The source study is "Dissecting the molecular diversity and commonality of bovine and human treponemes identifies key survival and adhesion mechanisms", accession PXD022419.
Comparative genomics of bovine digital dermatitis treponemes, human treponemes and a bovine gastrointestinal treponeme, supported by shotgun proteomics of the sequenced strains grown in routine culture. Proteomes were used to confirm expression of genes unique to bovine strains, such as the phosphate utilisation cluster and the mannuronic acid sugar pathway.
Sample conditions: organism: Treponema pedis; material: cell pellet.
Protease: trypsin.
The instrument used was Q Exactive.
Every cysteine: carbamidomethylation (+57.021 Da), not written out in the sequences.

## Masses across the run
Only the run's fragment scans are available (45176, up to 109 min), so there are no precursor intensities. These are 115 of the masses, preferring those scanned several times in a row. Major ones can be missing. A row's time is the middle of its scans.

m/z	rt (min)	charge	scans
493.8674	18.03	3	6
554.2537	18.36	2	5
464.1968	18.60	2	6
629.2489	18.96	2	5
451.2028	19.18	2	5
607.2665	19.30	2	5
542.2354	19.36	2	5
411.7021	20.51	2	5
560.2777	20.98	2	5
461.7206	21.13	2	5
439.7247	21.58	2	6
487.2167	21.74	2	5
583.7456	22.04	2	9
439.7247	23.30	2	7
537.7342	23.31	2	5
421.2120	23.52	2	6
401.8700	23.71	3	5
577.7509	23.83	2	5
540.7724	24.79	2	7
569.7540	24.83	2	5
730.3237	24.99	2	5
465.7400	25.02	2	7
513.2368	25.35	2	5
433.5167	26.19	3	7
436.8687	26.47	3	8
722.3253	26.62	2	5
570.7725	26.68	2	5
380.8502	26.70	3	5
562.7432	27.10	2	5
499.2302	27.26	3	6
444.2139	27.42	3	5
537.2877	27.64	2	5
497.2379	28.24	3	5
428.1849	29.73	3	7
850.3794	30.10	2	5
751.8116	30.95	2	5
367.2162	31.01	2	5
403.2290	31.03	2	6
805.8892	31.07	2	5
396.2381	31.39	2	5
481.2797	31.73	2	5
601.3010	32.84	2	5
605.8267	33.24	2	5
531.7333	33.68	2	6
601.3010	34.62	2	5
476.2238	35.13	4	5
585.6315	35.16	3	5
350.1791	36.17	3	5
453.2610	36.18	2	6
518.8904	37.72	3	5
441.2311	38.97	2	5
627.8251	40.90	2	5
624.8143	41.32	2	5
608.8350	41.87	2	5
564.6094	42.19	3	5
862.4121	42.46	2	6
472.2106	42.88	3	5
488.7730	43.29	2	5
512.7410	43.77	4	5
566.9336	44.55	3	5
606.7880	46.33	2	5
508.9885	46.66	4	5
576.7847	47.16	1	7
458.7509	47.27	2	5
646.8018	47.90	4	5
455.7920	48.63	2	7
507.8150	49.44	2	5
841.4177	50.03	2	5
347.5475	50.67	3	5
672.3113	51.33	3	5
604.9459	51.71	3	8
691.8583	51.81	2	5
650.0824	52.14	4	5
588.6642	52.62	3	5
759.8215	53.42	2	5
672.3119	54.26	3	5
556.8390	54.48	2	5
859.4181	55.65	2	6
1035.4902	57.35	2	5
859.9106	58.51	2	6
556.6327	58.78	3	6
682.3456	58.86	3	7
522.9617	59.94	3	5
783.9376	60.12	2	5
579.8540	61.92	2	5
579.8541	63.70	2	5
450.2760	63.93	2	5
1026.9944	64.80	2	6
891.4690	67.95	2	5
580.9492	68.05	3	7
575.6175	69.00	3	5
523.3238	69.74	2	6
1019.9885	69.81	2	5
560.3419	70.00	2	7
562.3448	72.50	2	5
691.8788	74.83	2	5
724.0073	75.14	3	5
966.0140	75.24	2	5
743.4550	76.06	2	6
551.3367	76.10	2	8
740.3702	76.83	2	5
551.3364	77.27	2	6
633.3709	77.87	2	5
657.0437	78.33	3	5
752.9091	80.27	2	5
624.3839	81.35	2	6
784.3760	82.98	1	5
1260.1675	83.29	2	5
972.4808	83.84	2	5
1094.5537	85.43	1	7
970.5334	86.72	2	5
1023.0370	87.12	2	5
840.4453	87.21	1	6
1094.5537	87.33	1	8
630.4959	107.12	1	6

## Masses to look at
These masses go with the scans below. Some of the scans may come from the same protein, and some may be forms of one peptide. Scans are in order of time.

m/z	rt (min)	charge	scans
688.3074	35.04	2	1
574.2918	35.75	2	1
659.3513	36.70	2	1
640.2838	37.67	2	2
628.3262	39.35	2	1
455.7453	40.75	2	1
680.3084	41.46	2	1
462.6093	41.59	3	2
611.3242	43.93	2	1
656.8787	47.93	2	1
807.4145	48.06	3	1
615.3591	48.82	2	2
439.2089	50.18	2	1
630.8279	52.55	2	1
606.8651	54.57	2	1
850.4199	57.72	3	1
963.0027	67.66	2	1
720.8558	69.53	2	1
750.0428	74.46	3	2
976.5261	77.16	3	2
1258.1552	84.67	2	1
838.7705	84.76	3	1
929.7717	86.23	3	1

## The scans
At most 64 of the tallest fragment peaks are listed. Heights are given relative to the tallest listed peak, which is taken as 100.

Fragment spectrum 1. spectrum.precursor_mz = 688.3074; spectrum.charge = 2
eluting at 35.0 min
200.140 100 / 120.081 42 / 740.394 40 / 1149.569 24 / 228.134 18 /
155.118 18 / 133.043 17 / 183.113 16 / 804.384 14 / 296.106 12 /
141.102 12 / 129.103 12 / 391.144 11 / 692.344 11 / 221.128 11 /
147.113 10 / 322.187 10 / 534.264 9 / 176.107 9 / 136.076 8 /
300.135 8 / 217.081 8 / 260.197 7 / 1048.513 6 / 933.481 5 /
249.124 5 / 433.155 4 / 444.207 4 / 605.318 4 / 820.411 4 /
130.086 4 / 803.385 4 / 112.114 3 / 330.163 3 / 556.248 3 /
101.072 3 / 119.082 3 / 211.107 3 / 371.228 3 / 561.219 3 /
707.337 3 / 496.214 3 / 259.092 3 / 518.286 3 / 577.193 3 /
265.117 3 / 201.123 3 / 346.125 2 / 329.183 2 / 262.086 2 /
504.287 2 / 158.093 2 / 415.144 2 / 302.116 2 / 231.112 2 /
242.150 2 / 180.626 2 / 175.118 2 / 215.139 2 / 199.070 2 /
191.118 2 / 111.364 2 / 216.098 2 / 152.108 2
Annotated peaks:
ion	m/z
F immonium	120.08
y8-CH4SO	740.39
C(cam) immonium	133.04
y8	804.38
y1-H2O	129.10
b3-H2O	391.14
a2	221.13
y1	147.11
Y immonium	136.08
y2	260.20
b2	249.12
y1-NH3	130.09
y3-H2O	371.23
y7	707.34
internal GM(ox)G	262.09
internal PGM(ox)	302.12
b2-H2O	231.11
Candidate peptides:
- FTCYPGM(ox)GGELK, probable, 90%
Likely co-fragmented peptide: NITDIQSSEEIK [z=2] - b2 228.13, b3 329.18, b4 444.21, y6 692.34, y8 933.48, y9 1048.51, y10 1149.57

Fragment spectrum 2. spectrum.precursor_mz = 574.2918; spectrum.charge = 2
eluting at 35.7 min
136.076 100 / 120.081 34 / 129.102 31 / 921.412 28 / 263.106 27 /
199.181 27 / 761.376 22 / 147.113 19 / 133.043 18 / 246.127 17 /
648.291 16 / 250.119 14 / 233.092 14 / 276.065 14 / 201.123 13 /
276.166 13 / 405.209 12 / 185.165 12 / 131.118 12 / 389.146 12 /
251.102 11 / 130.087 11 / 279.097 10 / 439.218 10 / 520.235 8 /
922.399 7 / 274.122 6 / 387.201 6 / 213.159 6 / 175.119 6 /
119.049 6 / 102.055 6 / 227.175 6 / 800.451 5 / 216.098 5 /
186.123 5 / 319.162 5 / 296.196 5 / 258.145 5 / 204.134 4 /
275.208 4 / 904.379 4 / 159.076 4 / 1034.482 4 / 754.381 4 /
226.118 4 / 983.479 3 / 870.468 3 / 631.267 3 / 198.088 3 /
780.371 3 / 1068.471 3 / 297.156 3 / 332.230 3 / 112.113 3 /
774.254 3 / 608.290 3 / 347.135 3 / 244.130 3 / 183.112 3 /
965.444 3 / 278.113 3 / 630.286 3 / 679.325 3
Annotated peaks:
ion	m/z
y7	921.41
a2	199.18
y6	761.38
C(cam) immonium	133.04
y5	648.29
y2	276.17
y3	405.21
y4	520.24
b3	387.20
y1	175.12
E immonium	102.06
b2	227.18
y7-NH3	904.38
y8	1034.48
y5-NH3	631.27
y5-H2O	630.29
Candidate peptides:
- LLCLQDETR, secure, 99%

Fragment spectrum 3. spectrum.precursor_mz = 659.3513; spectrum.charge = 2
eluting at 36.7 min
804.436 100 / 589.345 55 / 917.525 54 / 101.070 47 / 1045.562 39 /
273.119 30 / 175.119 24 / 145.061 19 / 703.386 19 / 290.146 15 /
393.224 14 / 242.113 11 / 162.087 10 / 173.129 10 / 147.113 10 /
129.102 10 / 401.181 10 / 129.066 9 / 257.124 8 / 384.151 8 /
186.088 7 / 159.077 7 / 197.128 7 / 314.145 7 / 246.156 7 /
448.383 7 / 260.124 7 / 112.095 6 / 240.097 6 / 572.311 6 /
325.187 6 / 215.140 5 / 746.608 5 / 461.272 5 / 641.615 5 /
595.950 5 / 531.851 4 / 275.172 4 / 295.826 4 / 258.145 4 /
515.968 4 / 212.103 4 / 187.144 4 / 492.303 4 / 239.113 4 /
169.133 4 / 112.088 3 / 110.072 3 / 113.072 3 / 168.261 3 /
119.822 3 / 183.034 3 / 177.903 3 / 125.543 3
Annotated peaks:
ion	m/z
y7	804.44
y5	589.35
y8	917.53
Q immonium	101.07
b3	273.12
y1	175.12
b2	145.06
y6	703.39
y3	393.22
b4	401.18
internal QQ	257.12
b4-NH3	384.15
internal GQ	186.09
internal PV	197.13
internal GQQ	314.15
y2	246.16
internal IT	215.14
internal NP	212.10
internal IT-CO	187.14
internal PV-CO	169.13
R-NH3 immonium	112.09
Candidate peptides:
- SGQQITNPVFAR, secure, 99%

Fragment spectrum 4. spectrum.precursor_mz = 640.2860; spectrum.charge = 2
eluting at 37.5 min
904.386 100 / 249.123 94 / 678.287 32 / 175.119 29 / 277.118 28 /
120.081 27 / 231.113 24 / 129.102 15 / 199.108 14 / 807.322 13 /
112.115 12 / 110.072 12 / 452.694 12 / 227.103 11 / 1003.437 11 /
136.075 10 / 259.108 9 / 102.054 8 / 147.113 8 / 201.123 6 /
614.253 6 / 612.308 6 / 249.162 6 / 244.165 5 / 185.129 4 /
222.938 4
Annotated peaks:
ion	m/z
y7	904.39
a2	249.12
y5	678.29
y1	175.12
b2	277.12
F immonium	120.08
internal PE-CO	199.11
y6	807.32
y7^2	452.69
internal PE	227.10
y8	1003.44
b2-H2O	259.11
a1	102.05
Candidate peptides:
- EFVPEMQEDR, secure, 99%

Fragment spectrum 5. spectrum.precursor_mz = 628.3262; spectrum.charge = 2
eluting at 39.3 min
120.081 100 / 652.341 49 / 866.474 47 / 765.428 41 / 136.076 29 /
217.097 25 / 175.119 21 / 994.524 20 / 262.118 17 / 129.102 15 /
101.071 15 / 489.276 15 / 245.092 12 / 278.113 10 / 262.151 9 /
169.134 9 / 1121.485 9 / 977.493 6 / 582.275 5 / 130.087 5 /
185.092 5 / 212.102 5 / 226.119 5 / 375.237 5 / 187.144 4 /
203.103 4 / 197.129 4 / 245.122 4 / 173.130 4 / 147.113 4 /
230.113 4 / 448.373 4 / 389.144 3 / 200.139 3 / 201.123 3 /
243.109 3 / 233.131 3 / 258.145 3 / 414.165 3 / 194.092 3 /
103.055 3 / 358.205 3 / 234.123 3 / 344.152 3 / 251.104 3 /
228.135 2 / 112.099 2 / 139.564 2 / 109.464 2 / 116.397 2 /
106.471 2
Annotated peaks:
ion	m/z
F immonium	120.08
y5	652.34
y7	866.47
y6	765.43
Y immonium	136.08
y1	175.12
y8	994.52
b2	262.12
Q immonium	101.07
y4	489.28
b2-NH3	245.09
internal YN	278.11
y2	262.15
y8-NH3	977.49
internal QT-H2O	212.10
y3	375.24
y2-NH3	245.12
internal IS-CO	173.13
internal QT	230.11
internal NI-CO	200.14
internal IS	201.12
internal NQ	243.11
y3-NH3	358.21
a2	234.12
internal NI	228.14
Candidate peptides:
- FNQTLYNISR, secure, 99%

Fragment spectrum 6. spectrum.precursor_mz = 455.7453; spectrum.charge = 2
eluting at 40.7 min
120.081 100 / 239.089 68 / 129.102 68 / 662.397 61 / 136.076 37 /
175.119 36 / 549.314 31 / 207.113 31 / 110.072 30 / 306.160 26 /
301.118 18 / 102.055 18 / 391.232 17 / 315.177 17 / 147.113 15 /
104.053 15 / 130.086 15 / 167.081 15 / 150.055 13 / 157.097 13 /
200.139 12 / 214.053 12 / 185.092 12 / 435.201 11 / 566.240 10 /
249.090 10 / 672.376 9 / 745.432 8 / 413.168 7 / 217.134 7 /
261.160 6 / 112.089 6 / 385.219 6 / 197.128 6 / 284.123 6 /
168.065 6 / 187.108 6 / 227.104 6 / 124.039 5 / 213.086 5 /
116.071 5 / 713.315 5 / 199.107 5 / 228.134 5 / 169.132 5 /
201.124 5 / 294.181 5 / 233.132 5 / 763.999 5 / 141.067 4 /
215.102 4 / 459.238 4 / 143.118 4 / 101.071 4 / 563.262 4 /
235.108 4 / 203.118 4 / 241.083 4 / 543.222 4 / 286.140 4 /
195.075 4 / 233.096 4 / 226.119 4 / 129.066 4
Annotated peaks:
ion	m/z
F immonium	120.08
y5	662.40
y1	175.12
y4	549.31
M immonium	104.05
b2-CH4SO	185.09
b2	249.09
b6-CH4SO	672.38
y6-CH4SO	745.43
R-NH3 immonium	112.09
y3-NH3	385.22
Candidate peptides:
- TM(ox)LFNIR, probable, 90%

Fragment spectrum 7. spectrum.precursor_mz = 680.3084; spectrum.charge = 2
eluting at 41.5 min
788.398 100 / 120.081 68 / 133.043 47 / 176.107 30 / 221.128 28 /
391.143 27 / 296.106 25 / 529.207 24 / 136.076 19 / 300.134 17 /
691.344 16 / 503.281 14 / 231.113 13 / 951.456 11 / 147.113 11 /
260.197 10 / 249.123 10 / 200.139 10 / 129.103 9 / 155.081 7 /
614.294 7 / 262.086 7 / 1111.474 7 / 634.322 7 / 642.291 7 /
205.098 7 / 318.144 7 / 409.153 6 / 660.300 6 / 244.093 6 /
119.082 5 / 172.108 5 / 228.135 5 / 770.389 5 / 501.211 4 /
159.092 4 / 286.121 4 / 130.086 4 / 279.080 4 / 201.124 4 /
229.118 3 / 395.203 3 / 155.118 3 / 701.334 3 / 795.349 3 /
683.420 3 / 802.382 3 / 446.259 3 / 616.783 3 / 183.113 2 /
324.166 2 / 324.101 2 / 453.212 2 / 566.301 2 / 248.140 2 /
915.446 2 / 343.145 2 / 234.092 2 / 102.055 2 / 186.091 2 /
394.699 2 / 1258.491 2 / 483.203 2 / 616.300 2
Against scan 1, this peptide measures about 16.00 Da lighter. Shared peaks include that scan's b2, y1 and y2. Shifted by that mass: that scan's y7 to 691.34, y8 to 788.40.
Annotated peaks:
ion	m/z
y8	788.40
F immonium	120.08
C(cam) immonium	133.04
a2	221.13
b3-H2O	391.14
internal CY-CO	296.11
internal PGMGGE	529.21
Y immonium	136.08
y7	691.34
y5	503.28
b2-H2O	231.11
y9	951.46
y1	147.11
y2	260.20
b2	249.12
y1-H2O	129.10
internal PG	155.08
internal TC	262.09
y10	1111.47
y6	634.32
internal YPG	318.14
b3	409.15
internal GGE	244.09
y8-H2O	770.39
internal PGM	286.12
y1-NH3	130.09
y4	446.26
internal CY	324.10
internal PGMG	343.15
internal TC-CO	234.09
E immonium	102.06
y8^2	394.70
Candidate peptides:
- FTCYPGMGGELK, secure, 99%

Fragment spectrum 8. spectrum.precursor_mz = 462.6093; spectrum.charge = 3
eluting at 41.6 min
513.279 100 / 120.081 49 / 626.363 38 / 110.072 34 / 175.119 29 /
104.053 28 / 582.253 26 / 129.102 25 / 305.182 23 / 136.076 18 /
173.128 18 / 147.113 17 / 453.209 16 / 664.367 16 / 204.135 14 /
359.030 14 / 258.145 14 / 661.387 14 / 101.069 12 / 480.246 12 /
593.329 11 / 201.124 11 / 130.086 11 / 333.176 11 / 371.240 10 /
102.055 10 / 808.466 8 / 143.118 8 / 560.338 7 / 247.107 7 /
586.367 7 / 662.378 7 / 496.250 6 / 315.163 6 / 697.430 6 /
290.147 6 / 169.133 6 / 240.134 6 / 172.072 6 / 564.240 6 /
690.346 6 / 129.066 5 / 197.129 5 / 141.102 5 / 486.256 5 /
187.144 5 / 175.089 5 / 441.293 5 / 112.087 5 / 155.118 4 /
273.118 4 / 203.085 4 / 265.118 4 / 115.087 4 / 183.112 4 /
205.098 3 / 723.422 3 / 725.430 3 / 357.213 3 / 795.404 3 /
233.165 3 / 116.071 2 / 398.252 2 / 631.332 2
Annotated peaks:
ion	m/z
b5	513.28
b6	626.36
y1-H2O	129.10
y3	305.18
y1	147.11
y2	204.14
internal TVG	258.15
y7	661.39
y1-NH3	130.09
b8-H2O	808.47
y6	560.34
b5-NH3	496.25
internal TVG-H2O	240.13
R-NH3 immonium	112.09
b7	725.43
b4	398.25
Candidate peptides:
- RAGIDLVTVGVTGK, secure, 99%
Likely co-fragmented peptide: KLDEFGIEYDR [z=3] - y1 175.12, y2 290.15, b3 357.21, y3 453.21, b4 486.26, y4 582.25, b6 690.35

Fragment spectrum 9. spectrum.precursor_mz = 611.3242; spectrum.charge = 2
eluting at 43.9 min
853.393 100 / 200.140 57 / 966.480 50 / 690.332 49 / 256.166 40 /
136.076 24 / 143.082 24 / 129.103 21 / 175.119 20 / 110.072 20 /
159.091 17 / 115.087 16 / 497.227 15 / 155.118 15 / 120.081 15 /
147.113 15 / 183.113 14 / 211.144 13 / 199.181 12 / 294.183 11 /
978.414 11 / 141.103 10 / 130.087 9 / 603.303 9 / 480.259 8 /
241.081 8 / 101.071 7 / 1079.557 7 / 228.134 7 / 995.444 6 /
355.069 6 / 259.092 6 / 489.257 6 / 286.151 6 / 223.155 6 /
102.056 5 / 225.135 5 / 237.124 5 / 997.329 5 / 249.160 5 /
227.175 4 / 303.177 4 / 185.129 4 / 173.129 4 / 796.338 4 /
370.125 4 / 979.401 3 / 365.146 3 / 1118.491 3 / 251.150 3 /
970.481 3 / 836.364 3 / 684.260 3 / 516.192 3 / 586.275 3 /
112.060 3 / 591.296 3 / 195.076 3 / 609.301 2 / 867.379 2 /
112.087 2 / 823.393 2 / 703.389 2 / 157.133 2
Annotated peaks:
ion	m/z
y6	853.39
y7	966.48
y5	690.33
b3	256.17
Y immonium	136.08
b2	143.08
y1	175.12
W immonium	159.09
a2	115.09
internal LL-CO	199.18
y4	603.30
Q immonium	101.07
y8	1079.56
y3	489.26
y2-NH3	286.15
internal LL	227.18
y2	303.18
internal AL	185.13
internal YSN	365.15
y6-NH3	836.36
y4-NH3	586.28
R-NH3 immonium	112.09
internal AL-CO	157.13
Candidate peptides:
- AALLYSNWQR, secure, 99%

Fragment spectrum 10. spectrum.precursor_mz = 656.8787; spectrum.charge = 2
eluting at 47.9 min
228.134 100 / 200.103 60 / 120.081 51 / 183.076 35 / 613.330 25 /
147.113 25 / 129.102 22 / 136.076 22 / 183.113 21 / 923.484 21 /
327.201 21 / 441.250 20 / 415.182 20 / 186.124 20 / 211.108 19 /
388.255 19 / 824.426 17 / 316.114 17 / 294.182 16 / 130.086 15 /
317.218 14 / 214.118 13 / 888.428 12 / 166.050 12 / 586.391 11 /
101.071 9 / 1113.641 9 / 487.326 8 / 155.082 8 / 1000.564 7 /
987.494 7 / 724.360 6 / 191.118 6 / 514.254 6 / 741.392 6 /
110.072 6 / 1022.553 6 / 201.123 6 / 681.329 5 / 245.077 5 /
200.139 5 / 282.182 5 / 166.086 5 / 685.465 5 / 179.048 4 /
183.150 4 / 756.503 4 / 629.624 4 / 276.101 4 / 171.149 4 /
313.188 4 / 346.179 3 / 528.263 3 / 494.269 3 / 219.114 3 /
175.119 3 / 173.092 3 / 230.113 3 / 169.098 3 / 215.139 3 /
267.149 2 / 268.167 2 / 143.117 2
Annotated peaks:
ion	m/z
b2	200.10
b2-NH3	183.08
y1	147.11
y1-H2O	129.10
internal DEAV	415.18
y4	388.26
internal DEA	316.11
y1-NH3	130.09
y3	317.22
y6	586.39
Q immonium	101.07
y11	1113.64
y5	487.33
y10	1000.56
y7	685.47
y8	756.50
b3	313.19
Candidate peptides:
- AQIDEAVVVAGLK, secure, 99%
Likely co-fragmented peptide: INVVM(ox)QTAFFK [z=2] - b2 228.13, y2 294.18, b3 327.20, y3 441.25, y6 741.39, y7 888.43, y8 987.49

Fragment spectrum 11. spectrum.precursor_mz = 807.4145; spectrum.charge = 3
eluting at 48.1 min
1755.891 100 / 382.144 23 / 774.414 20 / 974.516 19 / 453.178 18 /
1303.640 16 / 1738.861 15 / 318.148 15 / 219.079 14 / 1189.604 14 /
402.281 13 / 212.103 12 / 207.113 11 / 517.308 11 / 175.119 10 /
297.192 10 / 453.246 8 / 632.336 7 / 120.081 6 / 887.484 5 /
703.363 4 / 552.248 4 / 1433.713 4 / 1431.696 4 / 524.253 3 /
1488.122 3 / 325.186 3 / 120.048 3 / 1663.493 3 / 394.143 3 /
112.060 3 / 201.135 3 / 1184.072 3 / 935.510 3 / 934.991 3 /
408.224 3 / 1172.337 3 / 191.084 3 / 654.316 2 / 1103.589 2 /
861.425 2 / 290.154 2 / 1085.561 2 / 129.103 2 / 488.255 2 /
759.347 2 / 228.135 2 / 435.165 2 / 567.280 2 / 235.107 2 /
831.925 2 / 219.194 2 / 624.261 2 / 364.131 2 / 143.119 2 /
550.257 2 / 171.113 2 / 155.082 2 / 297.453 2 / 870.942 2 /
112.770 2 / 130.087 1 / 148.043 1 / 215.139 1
Annotated peaks:
ion	m/z
y17	1755.89
b3	382.14
y7	774.41
y9	974.52
b4	453.18
y12	1303.64
y17-NH3	1738.86
internal M(ox)AV	318.15
internal M(ox)A	219.08
y11	1189.60
y3	402.28
internal PGG	212.10
a2	207.11
y4	517.31
y1	175.12
internal PGGLQ	453.25
y5	632.34
F immonium	120.08
y8	887.48
y6	703.36
b5	552.25
y13	1431.70
a5	524.25
internal LPGG	325.19
y18^2	934.99
internal M(ox)A-CO	191.08
y10-NH3	1085.56
internal GGL	228.14
b4-H2O	435.17
b2	235.11
b3-H2O	364.13
internal AV-CO	143.12
internal AV	171.11
internal PG	155.08
Candidate peptides:
- SFM(ox)AVLPGGLQNSQSLAADDKVR, secure, 99%

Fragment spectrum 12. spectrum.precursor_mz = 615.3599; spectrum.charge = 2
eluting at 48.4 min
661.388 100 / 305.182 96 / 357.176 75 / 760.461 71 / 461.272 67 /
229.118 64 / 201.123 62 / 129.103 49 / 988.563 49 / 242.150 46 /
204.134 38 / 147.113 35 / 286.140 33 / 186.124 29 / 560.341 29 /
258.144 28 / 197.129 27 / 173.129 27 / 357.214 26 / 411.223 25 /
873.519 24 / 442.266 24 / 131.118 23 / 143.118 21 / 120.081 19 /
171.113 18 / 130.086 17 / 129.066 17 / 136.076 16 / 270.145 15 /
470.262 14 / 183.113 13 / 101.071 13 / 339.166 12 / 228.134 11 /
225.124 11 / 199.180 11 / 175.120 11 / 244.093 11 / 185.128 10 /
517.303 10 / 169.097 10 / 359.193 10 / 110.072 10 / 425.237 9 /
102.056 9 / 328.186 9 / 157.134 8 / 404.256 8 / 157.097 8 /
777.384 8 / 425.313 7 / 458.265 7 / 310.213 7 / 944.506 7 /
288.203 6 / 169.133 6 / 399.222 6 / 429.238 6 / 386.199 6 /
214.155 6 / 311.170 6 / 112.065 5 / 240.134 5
Relative to scan 8, this peptide measures about 156.10 Da lighter. Recurring here: that scan's y1, y2, y3, y6 and y7. Moved by the same mass: that scan's b4 to 242.15 (b3 here), b5 to 357.18 (b4 here), b6 to 470.26 (b5 here).
Annotated peaks:
ion	m/z
y7	661.39
y3	305.18
b4	357.18
y8	760.46
y5	461.27
internal ID	229.12
internal VT	201.12
y1-H2O	129.10
y10	988.56
b3	242.15
y2	204.13
y1	147.11
internal GID	286.14
y2-H2O	186.12
y6	560.34
internal TVG	258.14
internal VT-CO	173.13
internal VTVG	357.21
a5	442.27
internal GI-CO	143.12
internal GI	171.11
y1-NH3	130.09
b2	129.07
b5	470.26
internal VT-H2O	183.11
a2	101.07
b4-H2O	339.17
internal DLV	328.19
internal VG	157.10
internal GIDL	399.22
internal DLVT	429.24
a3	214.16
internal TVG-H2O	240.13
Candidate peptides:
- AGIDLVTVGVTGK, secure, 99%

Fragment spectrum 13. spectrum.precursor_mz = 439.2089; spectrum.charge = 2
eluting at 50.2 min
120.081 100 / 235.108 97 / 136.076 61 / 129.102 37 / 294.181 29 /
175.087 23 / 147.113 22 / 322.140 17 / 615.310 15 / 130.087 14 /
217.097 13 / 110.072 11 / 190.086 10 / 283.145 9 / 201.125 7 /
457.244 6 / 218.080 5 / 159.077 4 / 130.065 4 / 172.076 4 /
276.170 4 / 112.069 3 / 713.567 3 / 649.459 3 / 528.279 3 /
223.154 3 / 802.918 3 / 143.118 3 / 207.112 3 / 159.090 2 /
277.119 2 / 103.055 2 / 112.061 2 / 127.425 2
Annotated peaks:
ion	m/z
F immonium	120.08
a2	235.11
Y immonium	136.08
y1-H2O	129.10
y2	294.18
y1	147.11
a3	322.14
y5	615.31
y1-NH3	130.09
y3	457.24
internal SA	159.08
y2-H2O	276.17
y4	528.28
Candidate peptides:
- DFSAYFK, probable, 95%

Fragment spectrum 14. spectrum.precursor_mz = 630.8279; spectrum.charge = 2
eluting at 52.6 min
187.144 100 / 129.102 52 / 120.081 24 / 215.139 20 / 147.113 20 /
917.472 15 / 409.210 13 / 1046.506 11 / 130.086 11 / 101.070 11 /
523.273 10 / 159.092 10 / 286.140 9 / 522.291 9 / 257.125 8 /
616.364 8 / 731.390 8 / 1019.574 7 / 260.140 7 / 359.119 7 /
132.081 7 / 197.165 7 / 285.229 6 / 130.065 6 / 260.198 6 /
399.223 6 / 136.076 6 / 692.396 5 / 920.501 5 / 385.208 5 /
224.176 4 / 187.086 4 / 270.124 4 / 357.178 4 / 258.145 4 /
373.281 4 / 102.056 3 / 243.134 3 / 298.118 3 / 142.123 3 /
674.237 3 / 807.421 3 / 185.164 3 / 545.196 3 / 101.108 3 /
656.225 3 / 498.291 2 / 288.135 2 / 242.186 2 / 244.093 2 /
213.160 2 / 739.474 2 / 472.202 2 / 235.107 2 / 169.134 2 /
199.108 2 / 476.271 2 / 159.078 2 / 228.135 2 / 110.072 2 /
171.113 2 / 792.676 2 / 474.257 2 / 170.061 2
Annotated peaks:
ion	m/z
a2	187.14
y1-H2O	129.10
b2	215.14
y1	147.11
y7	917.47
y8	1046.51
y1-NH3	130.09
W immonium	159.09
y5	616.36
y6	731.39
internal DNE	359.12
y2	260.20
internal NEL	357.18
y3	373.28
E immonium	102.06
internal LE	243.13
internal EWDN	545.20
K immonium	101.11
internal NE	244.09
internal DNEL	472.20
Candidate peptides:
- TLEWDNELLK, secure, 99%
Likely co-fragmented peptide: KLVIDGIIFDK [z=2] - b2 242.19, y3 409.21, y4 522.29, y6 692.40, b7 739.47, y7 807.42, y9 1019.57

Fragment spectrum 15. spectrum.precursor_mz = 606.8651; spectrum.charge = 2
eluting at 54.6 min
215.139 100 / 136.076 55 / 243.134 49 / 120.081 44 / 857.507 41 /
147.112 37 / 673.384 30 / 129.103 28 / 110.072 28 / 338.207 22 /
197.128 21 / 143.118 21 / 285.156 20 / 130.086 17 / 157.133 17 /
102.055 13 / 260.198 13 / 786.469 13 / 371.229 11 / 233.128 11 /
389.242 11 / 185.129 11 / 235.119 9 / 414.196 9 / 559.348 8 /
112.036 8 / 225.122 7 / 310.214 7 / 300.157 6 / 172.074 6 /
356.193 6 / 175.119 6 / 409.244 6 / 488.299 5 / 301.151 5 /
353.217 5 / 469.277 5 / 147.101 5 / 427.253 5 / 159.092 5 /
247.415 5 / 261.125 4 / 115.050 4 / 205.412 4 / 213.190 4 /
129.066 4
Annotated peaks:
ion	m/z
a2	215.14
b2	243.13
y8	857.51
y1	147.11
y6	673.38
y1-H2O	129.10
b3-H2O	338.21
internal ING	285.16
y1-NH3	130.09
internal IA-CO	157.13
a1	102.06
y2	260.20
y7	786.47
y3-H2O	371.23
y3	389.24
internal IA	185.13
internal NGIE	414.20
y5	559.35
b2-H2O	225.12
internal GIE	300.16
internal AING	356.19
b4-H2O	409.24
b4	427.25
Candidate peptides:
- ELIAINGIEIK, secure, 99%

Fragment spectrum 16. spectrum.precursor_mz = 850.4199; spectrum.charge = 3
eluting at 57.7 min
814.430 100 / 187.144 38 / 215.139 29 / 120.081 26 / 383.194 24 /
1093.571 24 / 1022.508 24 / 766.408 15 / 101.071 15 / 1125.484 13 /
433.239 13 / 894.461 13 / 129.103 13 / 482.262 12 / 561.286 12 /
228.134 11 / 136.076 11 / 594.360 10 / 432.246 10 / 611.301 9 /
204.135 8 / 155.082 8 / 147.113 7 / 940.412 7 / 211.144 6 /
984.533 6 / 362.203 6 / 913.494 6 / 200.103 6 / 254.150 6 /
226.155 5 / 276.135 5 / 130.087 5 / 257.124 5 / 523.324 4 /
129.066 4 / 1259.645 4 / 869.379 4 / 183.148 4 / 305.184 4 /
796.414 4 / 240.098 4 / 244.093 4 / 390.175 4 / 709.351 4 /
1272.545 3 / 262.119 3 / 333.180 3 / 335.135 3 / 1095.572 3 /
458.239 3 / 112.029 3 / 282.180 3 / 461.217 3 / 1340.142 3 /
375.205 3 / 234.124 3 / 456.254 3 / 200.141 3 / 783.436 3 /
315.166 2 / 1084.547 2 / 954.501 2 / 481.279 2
Annotated peaks:
ion	m/z
F immonium	120.08
b12	1093.57
b9	766.41
Q immonium	101.07
y11	1125.48
y5	433.24
b10	894.46
y1-H2O	129.10
b7	594.36
y1	147.11
y9	940.41
b2	211.14
y4	362.20
internal AGA	200.10
y1-NH3	130.09
internal GQA	257.12
b6	523.32
y8	869.38
a2	183.15
y3	305.18
internal AGD	244.09
y7	709.35
internal PIA	282.18
y2-H2O	200.14
internal PIAGAA	481.28
Candidate peptides:
- IPIAGAAGDQQAALFGQACFEAGSAK, secure, 99%
Likely co-fragmented peptide: TLLNFQAVPGVEVEGK [z=2] - y2 204.14, b2 215.14, y4 432.25, y5 561.29, y8 814.43, y9 913.49, y10 984.53

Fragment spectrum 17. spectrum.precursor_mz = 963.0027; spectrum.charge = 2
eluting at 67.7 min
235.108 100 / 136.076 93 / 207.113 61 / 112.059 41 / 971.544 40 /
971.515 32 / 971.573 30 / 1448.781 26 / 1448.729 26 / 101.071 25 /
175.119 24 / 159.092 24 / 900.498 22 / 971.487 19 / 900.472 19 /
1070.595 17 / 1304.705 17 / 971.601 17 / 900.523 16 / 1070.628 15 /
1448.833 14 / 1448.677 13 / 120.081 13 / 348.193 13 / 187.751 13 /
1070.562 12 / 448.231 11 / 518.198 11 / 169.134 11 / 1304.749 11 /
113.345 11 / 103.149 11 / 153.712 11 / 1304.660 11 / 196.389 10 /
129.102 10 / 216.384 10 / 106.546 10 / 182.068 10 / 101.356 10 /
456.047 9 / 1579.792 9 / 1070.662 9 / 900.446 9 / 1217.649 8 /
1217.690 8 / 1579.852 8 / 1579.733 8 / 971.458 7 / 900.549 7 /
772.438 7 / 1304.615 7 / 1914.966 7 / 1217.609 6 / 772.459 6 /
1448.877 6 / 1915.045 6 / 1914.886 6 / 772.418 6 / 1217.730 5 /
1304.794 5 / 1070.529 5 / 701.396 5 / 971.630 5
Annotated peaks:
ion	m/z
b2	235.11
Y immonium	136.08
a2	207.11
y9	971.54
y14	1448.78
Q immonium	101.07
y1	175.12
W immonium	159.09
y8	900.50
y10	1070.60
y12	1304.71
F immonium	120.08
b3	348.19
y11	1217.69
y6	772.44
y5	701.40
Candidate peptides:
- YALEGSSFVAGAAVQWLR, secure, 99%

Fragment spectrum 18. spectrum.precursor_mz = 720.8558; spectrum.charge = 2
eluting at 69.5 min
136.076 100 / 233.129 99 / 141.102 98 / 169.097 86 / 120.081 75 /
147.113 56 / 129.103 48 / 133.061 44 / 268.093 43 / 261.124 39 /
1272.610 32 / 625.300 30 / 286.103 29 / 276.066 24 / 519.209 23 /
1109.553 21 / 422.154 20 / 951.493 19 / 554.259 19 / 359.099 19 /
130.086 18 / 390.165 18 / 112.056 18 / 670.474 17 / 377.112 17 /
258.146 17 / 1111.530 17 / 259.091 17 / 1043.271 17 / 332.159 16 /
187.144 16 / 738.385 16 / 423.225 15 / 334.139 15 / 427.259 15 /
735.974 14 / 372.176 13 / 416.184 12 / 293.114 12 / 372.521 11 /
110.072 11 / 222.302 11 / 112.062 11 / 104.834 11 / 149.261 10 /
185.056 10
Annotated peaks:
ion	m/z
Y immonium	136.08
internal PY-CO	233.13
a2	141.10
b2	169.10
F immonium	120.08
y1	147.11
y1-H2O	129.10
internal PY	261.12
y10	1272.61
y5	625.30
internal PYEE	519.21
y9	1109.55
internal YEE	422.15
y4	554.26
y1-NH3	130.09
internal PYE	390.17
y2-H2O	258.15
internal EE	259.09
b3	332.16
y6	738.39
y3	423.23
internal EEI	372.18
internal YE	293.11
Candidate peptides:
- APYEEIIAMFEK, secure, 99%

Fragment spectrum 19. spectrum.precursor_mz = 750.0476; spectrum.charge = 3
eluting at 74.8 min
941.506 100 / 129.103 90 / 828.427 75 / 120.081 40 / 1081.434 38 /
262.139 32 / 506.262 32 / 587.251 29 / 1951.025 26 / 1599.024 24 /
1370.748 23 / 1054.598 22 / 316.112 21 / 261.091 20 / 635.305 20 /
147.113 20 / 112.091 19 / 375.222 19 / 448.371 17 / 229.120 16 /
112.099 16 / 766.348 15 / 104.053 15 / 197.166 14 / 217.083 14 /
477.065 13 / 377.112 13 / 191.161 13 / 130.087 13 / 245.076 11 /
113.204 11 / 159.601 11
Annotated peaks:
ion	m/z
b8	941.51
y1-H2O	129.10
b7	828.43
y9	1081.43
y2	262.14
y4	506.26
internal PITCD	587.25
b9	1054.60
internal DEA	316.11
internal ME	261.09
y5	635.31
y1	147.11
y3	375.22
internal DI	229.12
y6	766.35
M immonium	104.05
internal DE-CO	217.08
internal TCD	377.11
y1-NH3	130.09
internal DE	245.08
Candidate peptides:
- KLPITCDIILDEAMEMLDK, secure, 99%

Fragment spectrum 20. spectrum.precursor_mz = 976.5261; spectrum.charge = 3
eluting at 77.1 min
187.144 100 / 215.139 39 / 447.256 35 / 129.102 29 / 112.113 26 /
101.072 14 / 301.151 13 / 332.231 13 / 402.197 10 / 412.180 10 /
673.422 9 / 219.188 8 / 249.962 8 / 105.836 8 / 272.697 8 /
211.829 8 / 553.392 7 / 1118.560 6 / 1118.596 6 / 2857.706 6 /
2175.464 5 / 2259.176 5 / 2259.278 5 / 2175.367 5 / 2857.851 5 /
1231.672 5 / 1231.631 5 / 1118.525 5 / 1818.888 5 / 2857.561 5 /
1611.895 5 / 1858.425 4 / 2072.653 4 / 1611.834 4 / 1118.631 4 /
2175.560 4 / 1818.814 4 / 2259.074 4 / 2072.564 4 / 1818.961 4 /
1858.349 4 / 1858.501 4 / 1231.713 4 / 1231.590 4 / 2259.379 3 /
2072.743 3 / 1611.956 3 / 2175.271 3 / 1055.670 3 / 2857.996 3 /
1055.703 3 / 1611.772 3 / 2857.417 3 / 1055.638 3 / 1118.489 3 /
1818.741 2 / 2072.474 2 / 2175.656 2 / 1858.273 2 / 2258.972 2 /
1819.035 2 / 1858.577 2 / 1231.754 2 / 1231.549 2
Annotated peaks:
ion	m/z
a2	187.14
b2	215.14
y4	447.26
y1-H2O	129.10
internal N(deam)GK	301.15
y3	332.23
y6	673.42
y10	1118.60
y11	1231.67
y15	1611.90
Candidate peptides:
- TLESGGVIGALCASPALVLGSWDLLN(deam)GKK, probable, 90%

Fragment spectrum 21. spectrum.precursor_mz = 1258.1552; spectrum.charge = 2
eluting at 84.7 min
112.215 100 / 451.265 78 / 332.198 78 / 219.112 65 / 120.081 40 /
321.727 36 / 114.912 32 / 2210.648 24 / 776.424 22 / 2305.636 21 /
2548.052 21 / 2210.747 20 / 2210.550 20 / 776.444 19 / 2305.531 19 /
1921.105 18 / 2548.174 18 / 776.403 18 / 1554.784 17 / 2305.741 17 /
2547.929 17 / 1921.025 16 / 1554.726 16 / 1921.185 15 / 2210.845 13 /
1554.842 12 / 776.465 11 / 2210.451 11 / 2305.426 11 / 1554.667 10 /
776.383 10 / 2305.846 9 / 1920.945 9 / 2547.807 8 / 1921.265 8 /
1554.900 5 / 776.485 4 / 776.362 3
Annotated peaks:
ion	m/z
y3	451.27
b3	332.20
b2	219.11
F immonium	120.08
y6	776.42
Candidate peptides:
- AFLFLANGFEEVEAVTPIDYLR selected as M+1, uncertain, 40%

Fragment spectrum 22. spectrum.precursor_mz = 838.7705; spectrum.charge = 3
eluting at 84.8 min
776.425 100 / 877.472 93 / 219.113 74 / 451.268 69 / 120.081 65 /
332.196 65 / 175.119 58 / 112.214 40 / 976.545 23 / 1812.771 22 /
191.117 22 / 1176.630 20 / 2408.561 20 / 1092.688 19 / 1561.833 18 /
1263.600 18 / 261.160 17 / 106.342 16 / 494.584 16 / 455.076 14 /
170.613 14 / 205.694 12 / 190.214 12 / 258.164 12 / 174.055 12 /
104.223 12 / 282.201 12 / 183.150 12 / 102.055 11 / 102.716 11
Annotated peaks:
ion	m/z
y6	776.43
y7	877.47
b2	219.11
y3	451.27
F immonium	120.08
b3	332.20
y1	175.12
y8	976.55
a2	191.12
y10	1176.63
internal FL	261.16
E immonium	102.06
Candidate peptides:
- AFLFLANGFEEVEAVTPIDYLR, probable, 90%

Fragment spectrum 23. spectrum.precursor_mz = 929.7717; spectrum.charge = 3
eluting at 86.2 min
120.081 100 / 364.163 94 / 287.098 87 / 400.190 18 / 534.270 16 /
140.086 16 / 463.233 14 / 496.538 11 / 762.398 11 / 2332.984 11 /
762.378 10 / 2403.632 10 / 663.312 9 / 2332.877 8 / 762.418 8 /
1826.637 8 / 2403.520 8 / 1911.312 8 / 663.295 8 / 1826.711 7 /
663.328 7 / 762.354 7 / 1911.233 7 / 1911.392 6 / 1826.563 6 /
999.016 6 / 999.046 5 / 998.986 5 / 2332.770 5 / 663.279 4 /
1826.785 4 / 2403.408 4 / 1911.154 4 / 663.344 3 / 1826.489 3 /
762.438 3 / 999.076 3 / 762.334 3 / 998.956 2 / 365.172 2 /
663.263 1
Annotated peaks:
ion	m/z
F immonium	120.08
y3	364.16
b3	287.10
y5	534.27
y4	463.23
y7	762.38
y6	663.31
Candidate peptides:
- DGNIITACSAGAAEEFSFALVEAVCGK, probable, 90%

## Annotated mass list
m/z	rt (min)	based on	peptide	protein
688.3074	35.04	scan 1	FTCYPGM(ox)GGELK	DJ-1 family protein (S6A2W4)
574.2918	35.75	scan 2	LLCLQDETR	GntR family transcriptional regulator (S5ZTR7)
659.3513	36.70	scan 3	SGQQITNPVFAR	Peptidase family S41 (S6A871)
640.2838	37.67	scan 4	EFVPEMQEDR	glpK
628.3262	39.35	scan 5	FNQTLYNISR	GntR family transcriptional regulator (S5ZTR7)
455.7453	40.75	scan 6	TM(ox)LFNIR	glpK
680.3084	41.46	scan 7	FTCYPGMGGELK	DJ-1 family protein (S6A2W4)
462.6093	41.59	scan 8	RAGIDLVTVGVTGK	DJ-1 family protein (S6A2W4)
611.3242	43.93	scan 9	AALLYSNWQR	glpK
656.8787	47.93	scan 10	AQIDEAVVVAGLK	ruvB
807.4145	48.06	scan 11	SFM(ox)AVLPGGLQNSQSLAADDKVR	DJ-1 family protein (S6A2W4)
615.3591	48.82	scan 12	AGIDLVTVGVTGK	DJ-1 family protein (S6A2W4)
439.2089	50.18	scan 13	DFSAYFK	Peptidase family S41 (S6A871)
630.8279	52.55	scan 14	TLEWDNELLK	glpK
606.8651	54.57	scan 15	ELIAINGIEIK	Peptidase family S41 (S6A871)
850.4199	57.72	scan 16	IPIAGAAGDQQAALFGQACFEAGSAK	glpK
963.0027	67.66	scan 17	YALEGSSFVAGAAVQWLR	glpK
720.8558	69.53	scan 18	APYEEIIAMFEK	GntR family transcriptional regulator (S5ZTR7)
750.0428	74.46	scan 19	KLPITCDIILDEAMEMLDK	DJ-1 family protein (S6A2W4)
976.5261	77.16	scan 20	TLESGGVIGALCASPALVLGSWDLLN(deam)GKK	DJ-1 family protein (S6A2W4)
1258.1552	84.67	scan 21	AFLFLANGFEEVEAVTPIDYLR selected as M+1 (only a guess)	DJ-1 family protein (S6A2W4), if the peptide is right
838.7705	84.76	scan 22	AFLFLANGFEEVEAVTPIDYLR	DJ-1 family protein (S6A2W4)
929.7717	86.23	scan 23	DGNIITACSAGAAEEFSFALVEAVCGK	DJ-1 family protein (S6A2W4)

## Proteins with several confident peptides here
- Scans 1, 7, 8, 11, 12, 19, 20, 22 and 23: 8 peptides of DJ-1 family protein (TPE_0525, S6A2W4, Treponema pedis). These scans cover residues 4-39, 46-87, 93-133 and 145-171 of its 184 residues. Scan 21 may belong here too.
- Scans 2, 5 and 18: 3 peptides of GntR family transcriptional regulator (TPE_1039, S5ZTR7, Treponema pedis). These scans cover residues 123-144 and 164-172 of its 218 residues.
- Scans 3, 13 and 15: 3 peptides of Peptidase family S41 (TPE_0823, S6A871, Treponema pedis). These scans cover residues 124-134, 200-211 and 355-361 of its 394 residues.
- Scans 4, 6, 9, 14, 16 and 17: 6 peptides of Glycerol kinase (glpK, S6A903, Treponema pedis). These scans cover residues 209-225, 257-282, 320-337 and 489-508 of its 519 residues.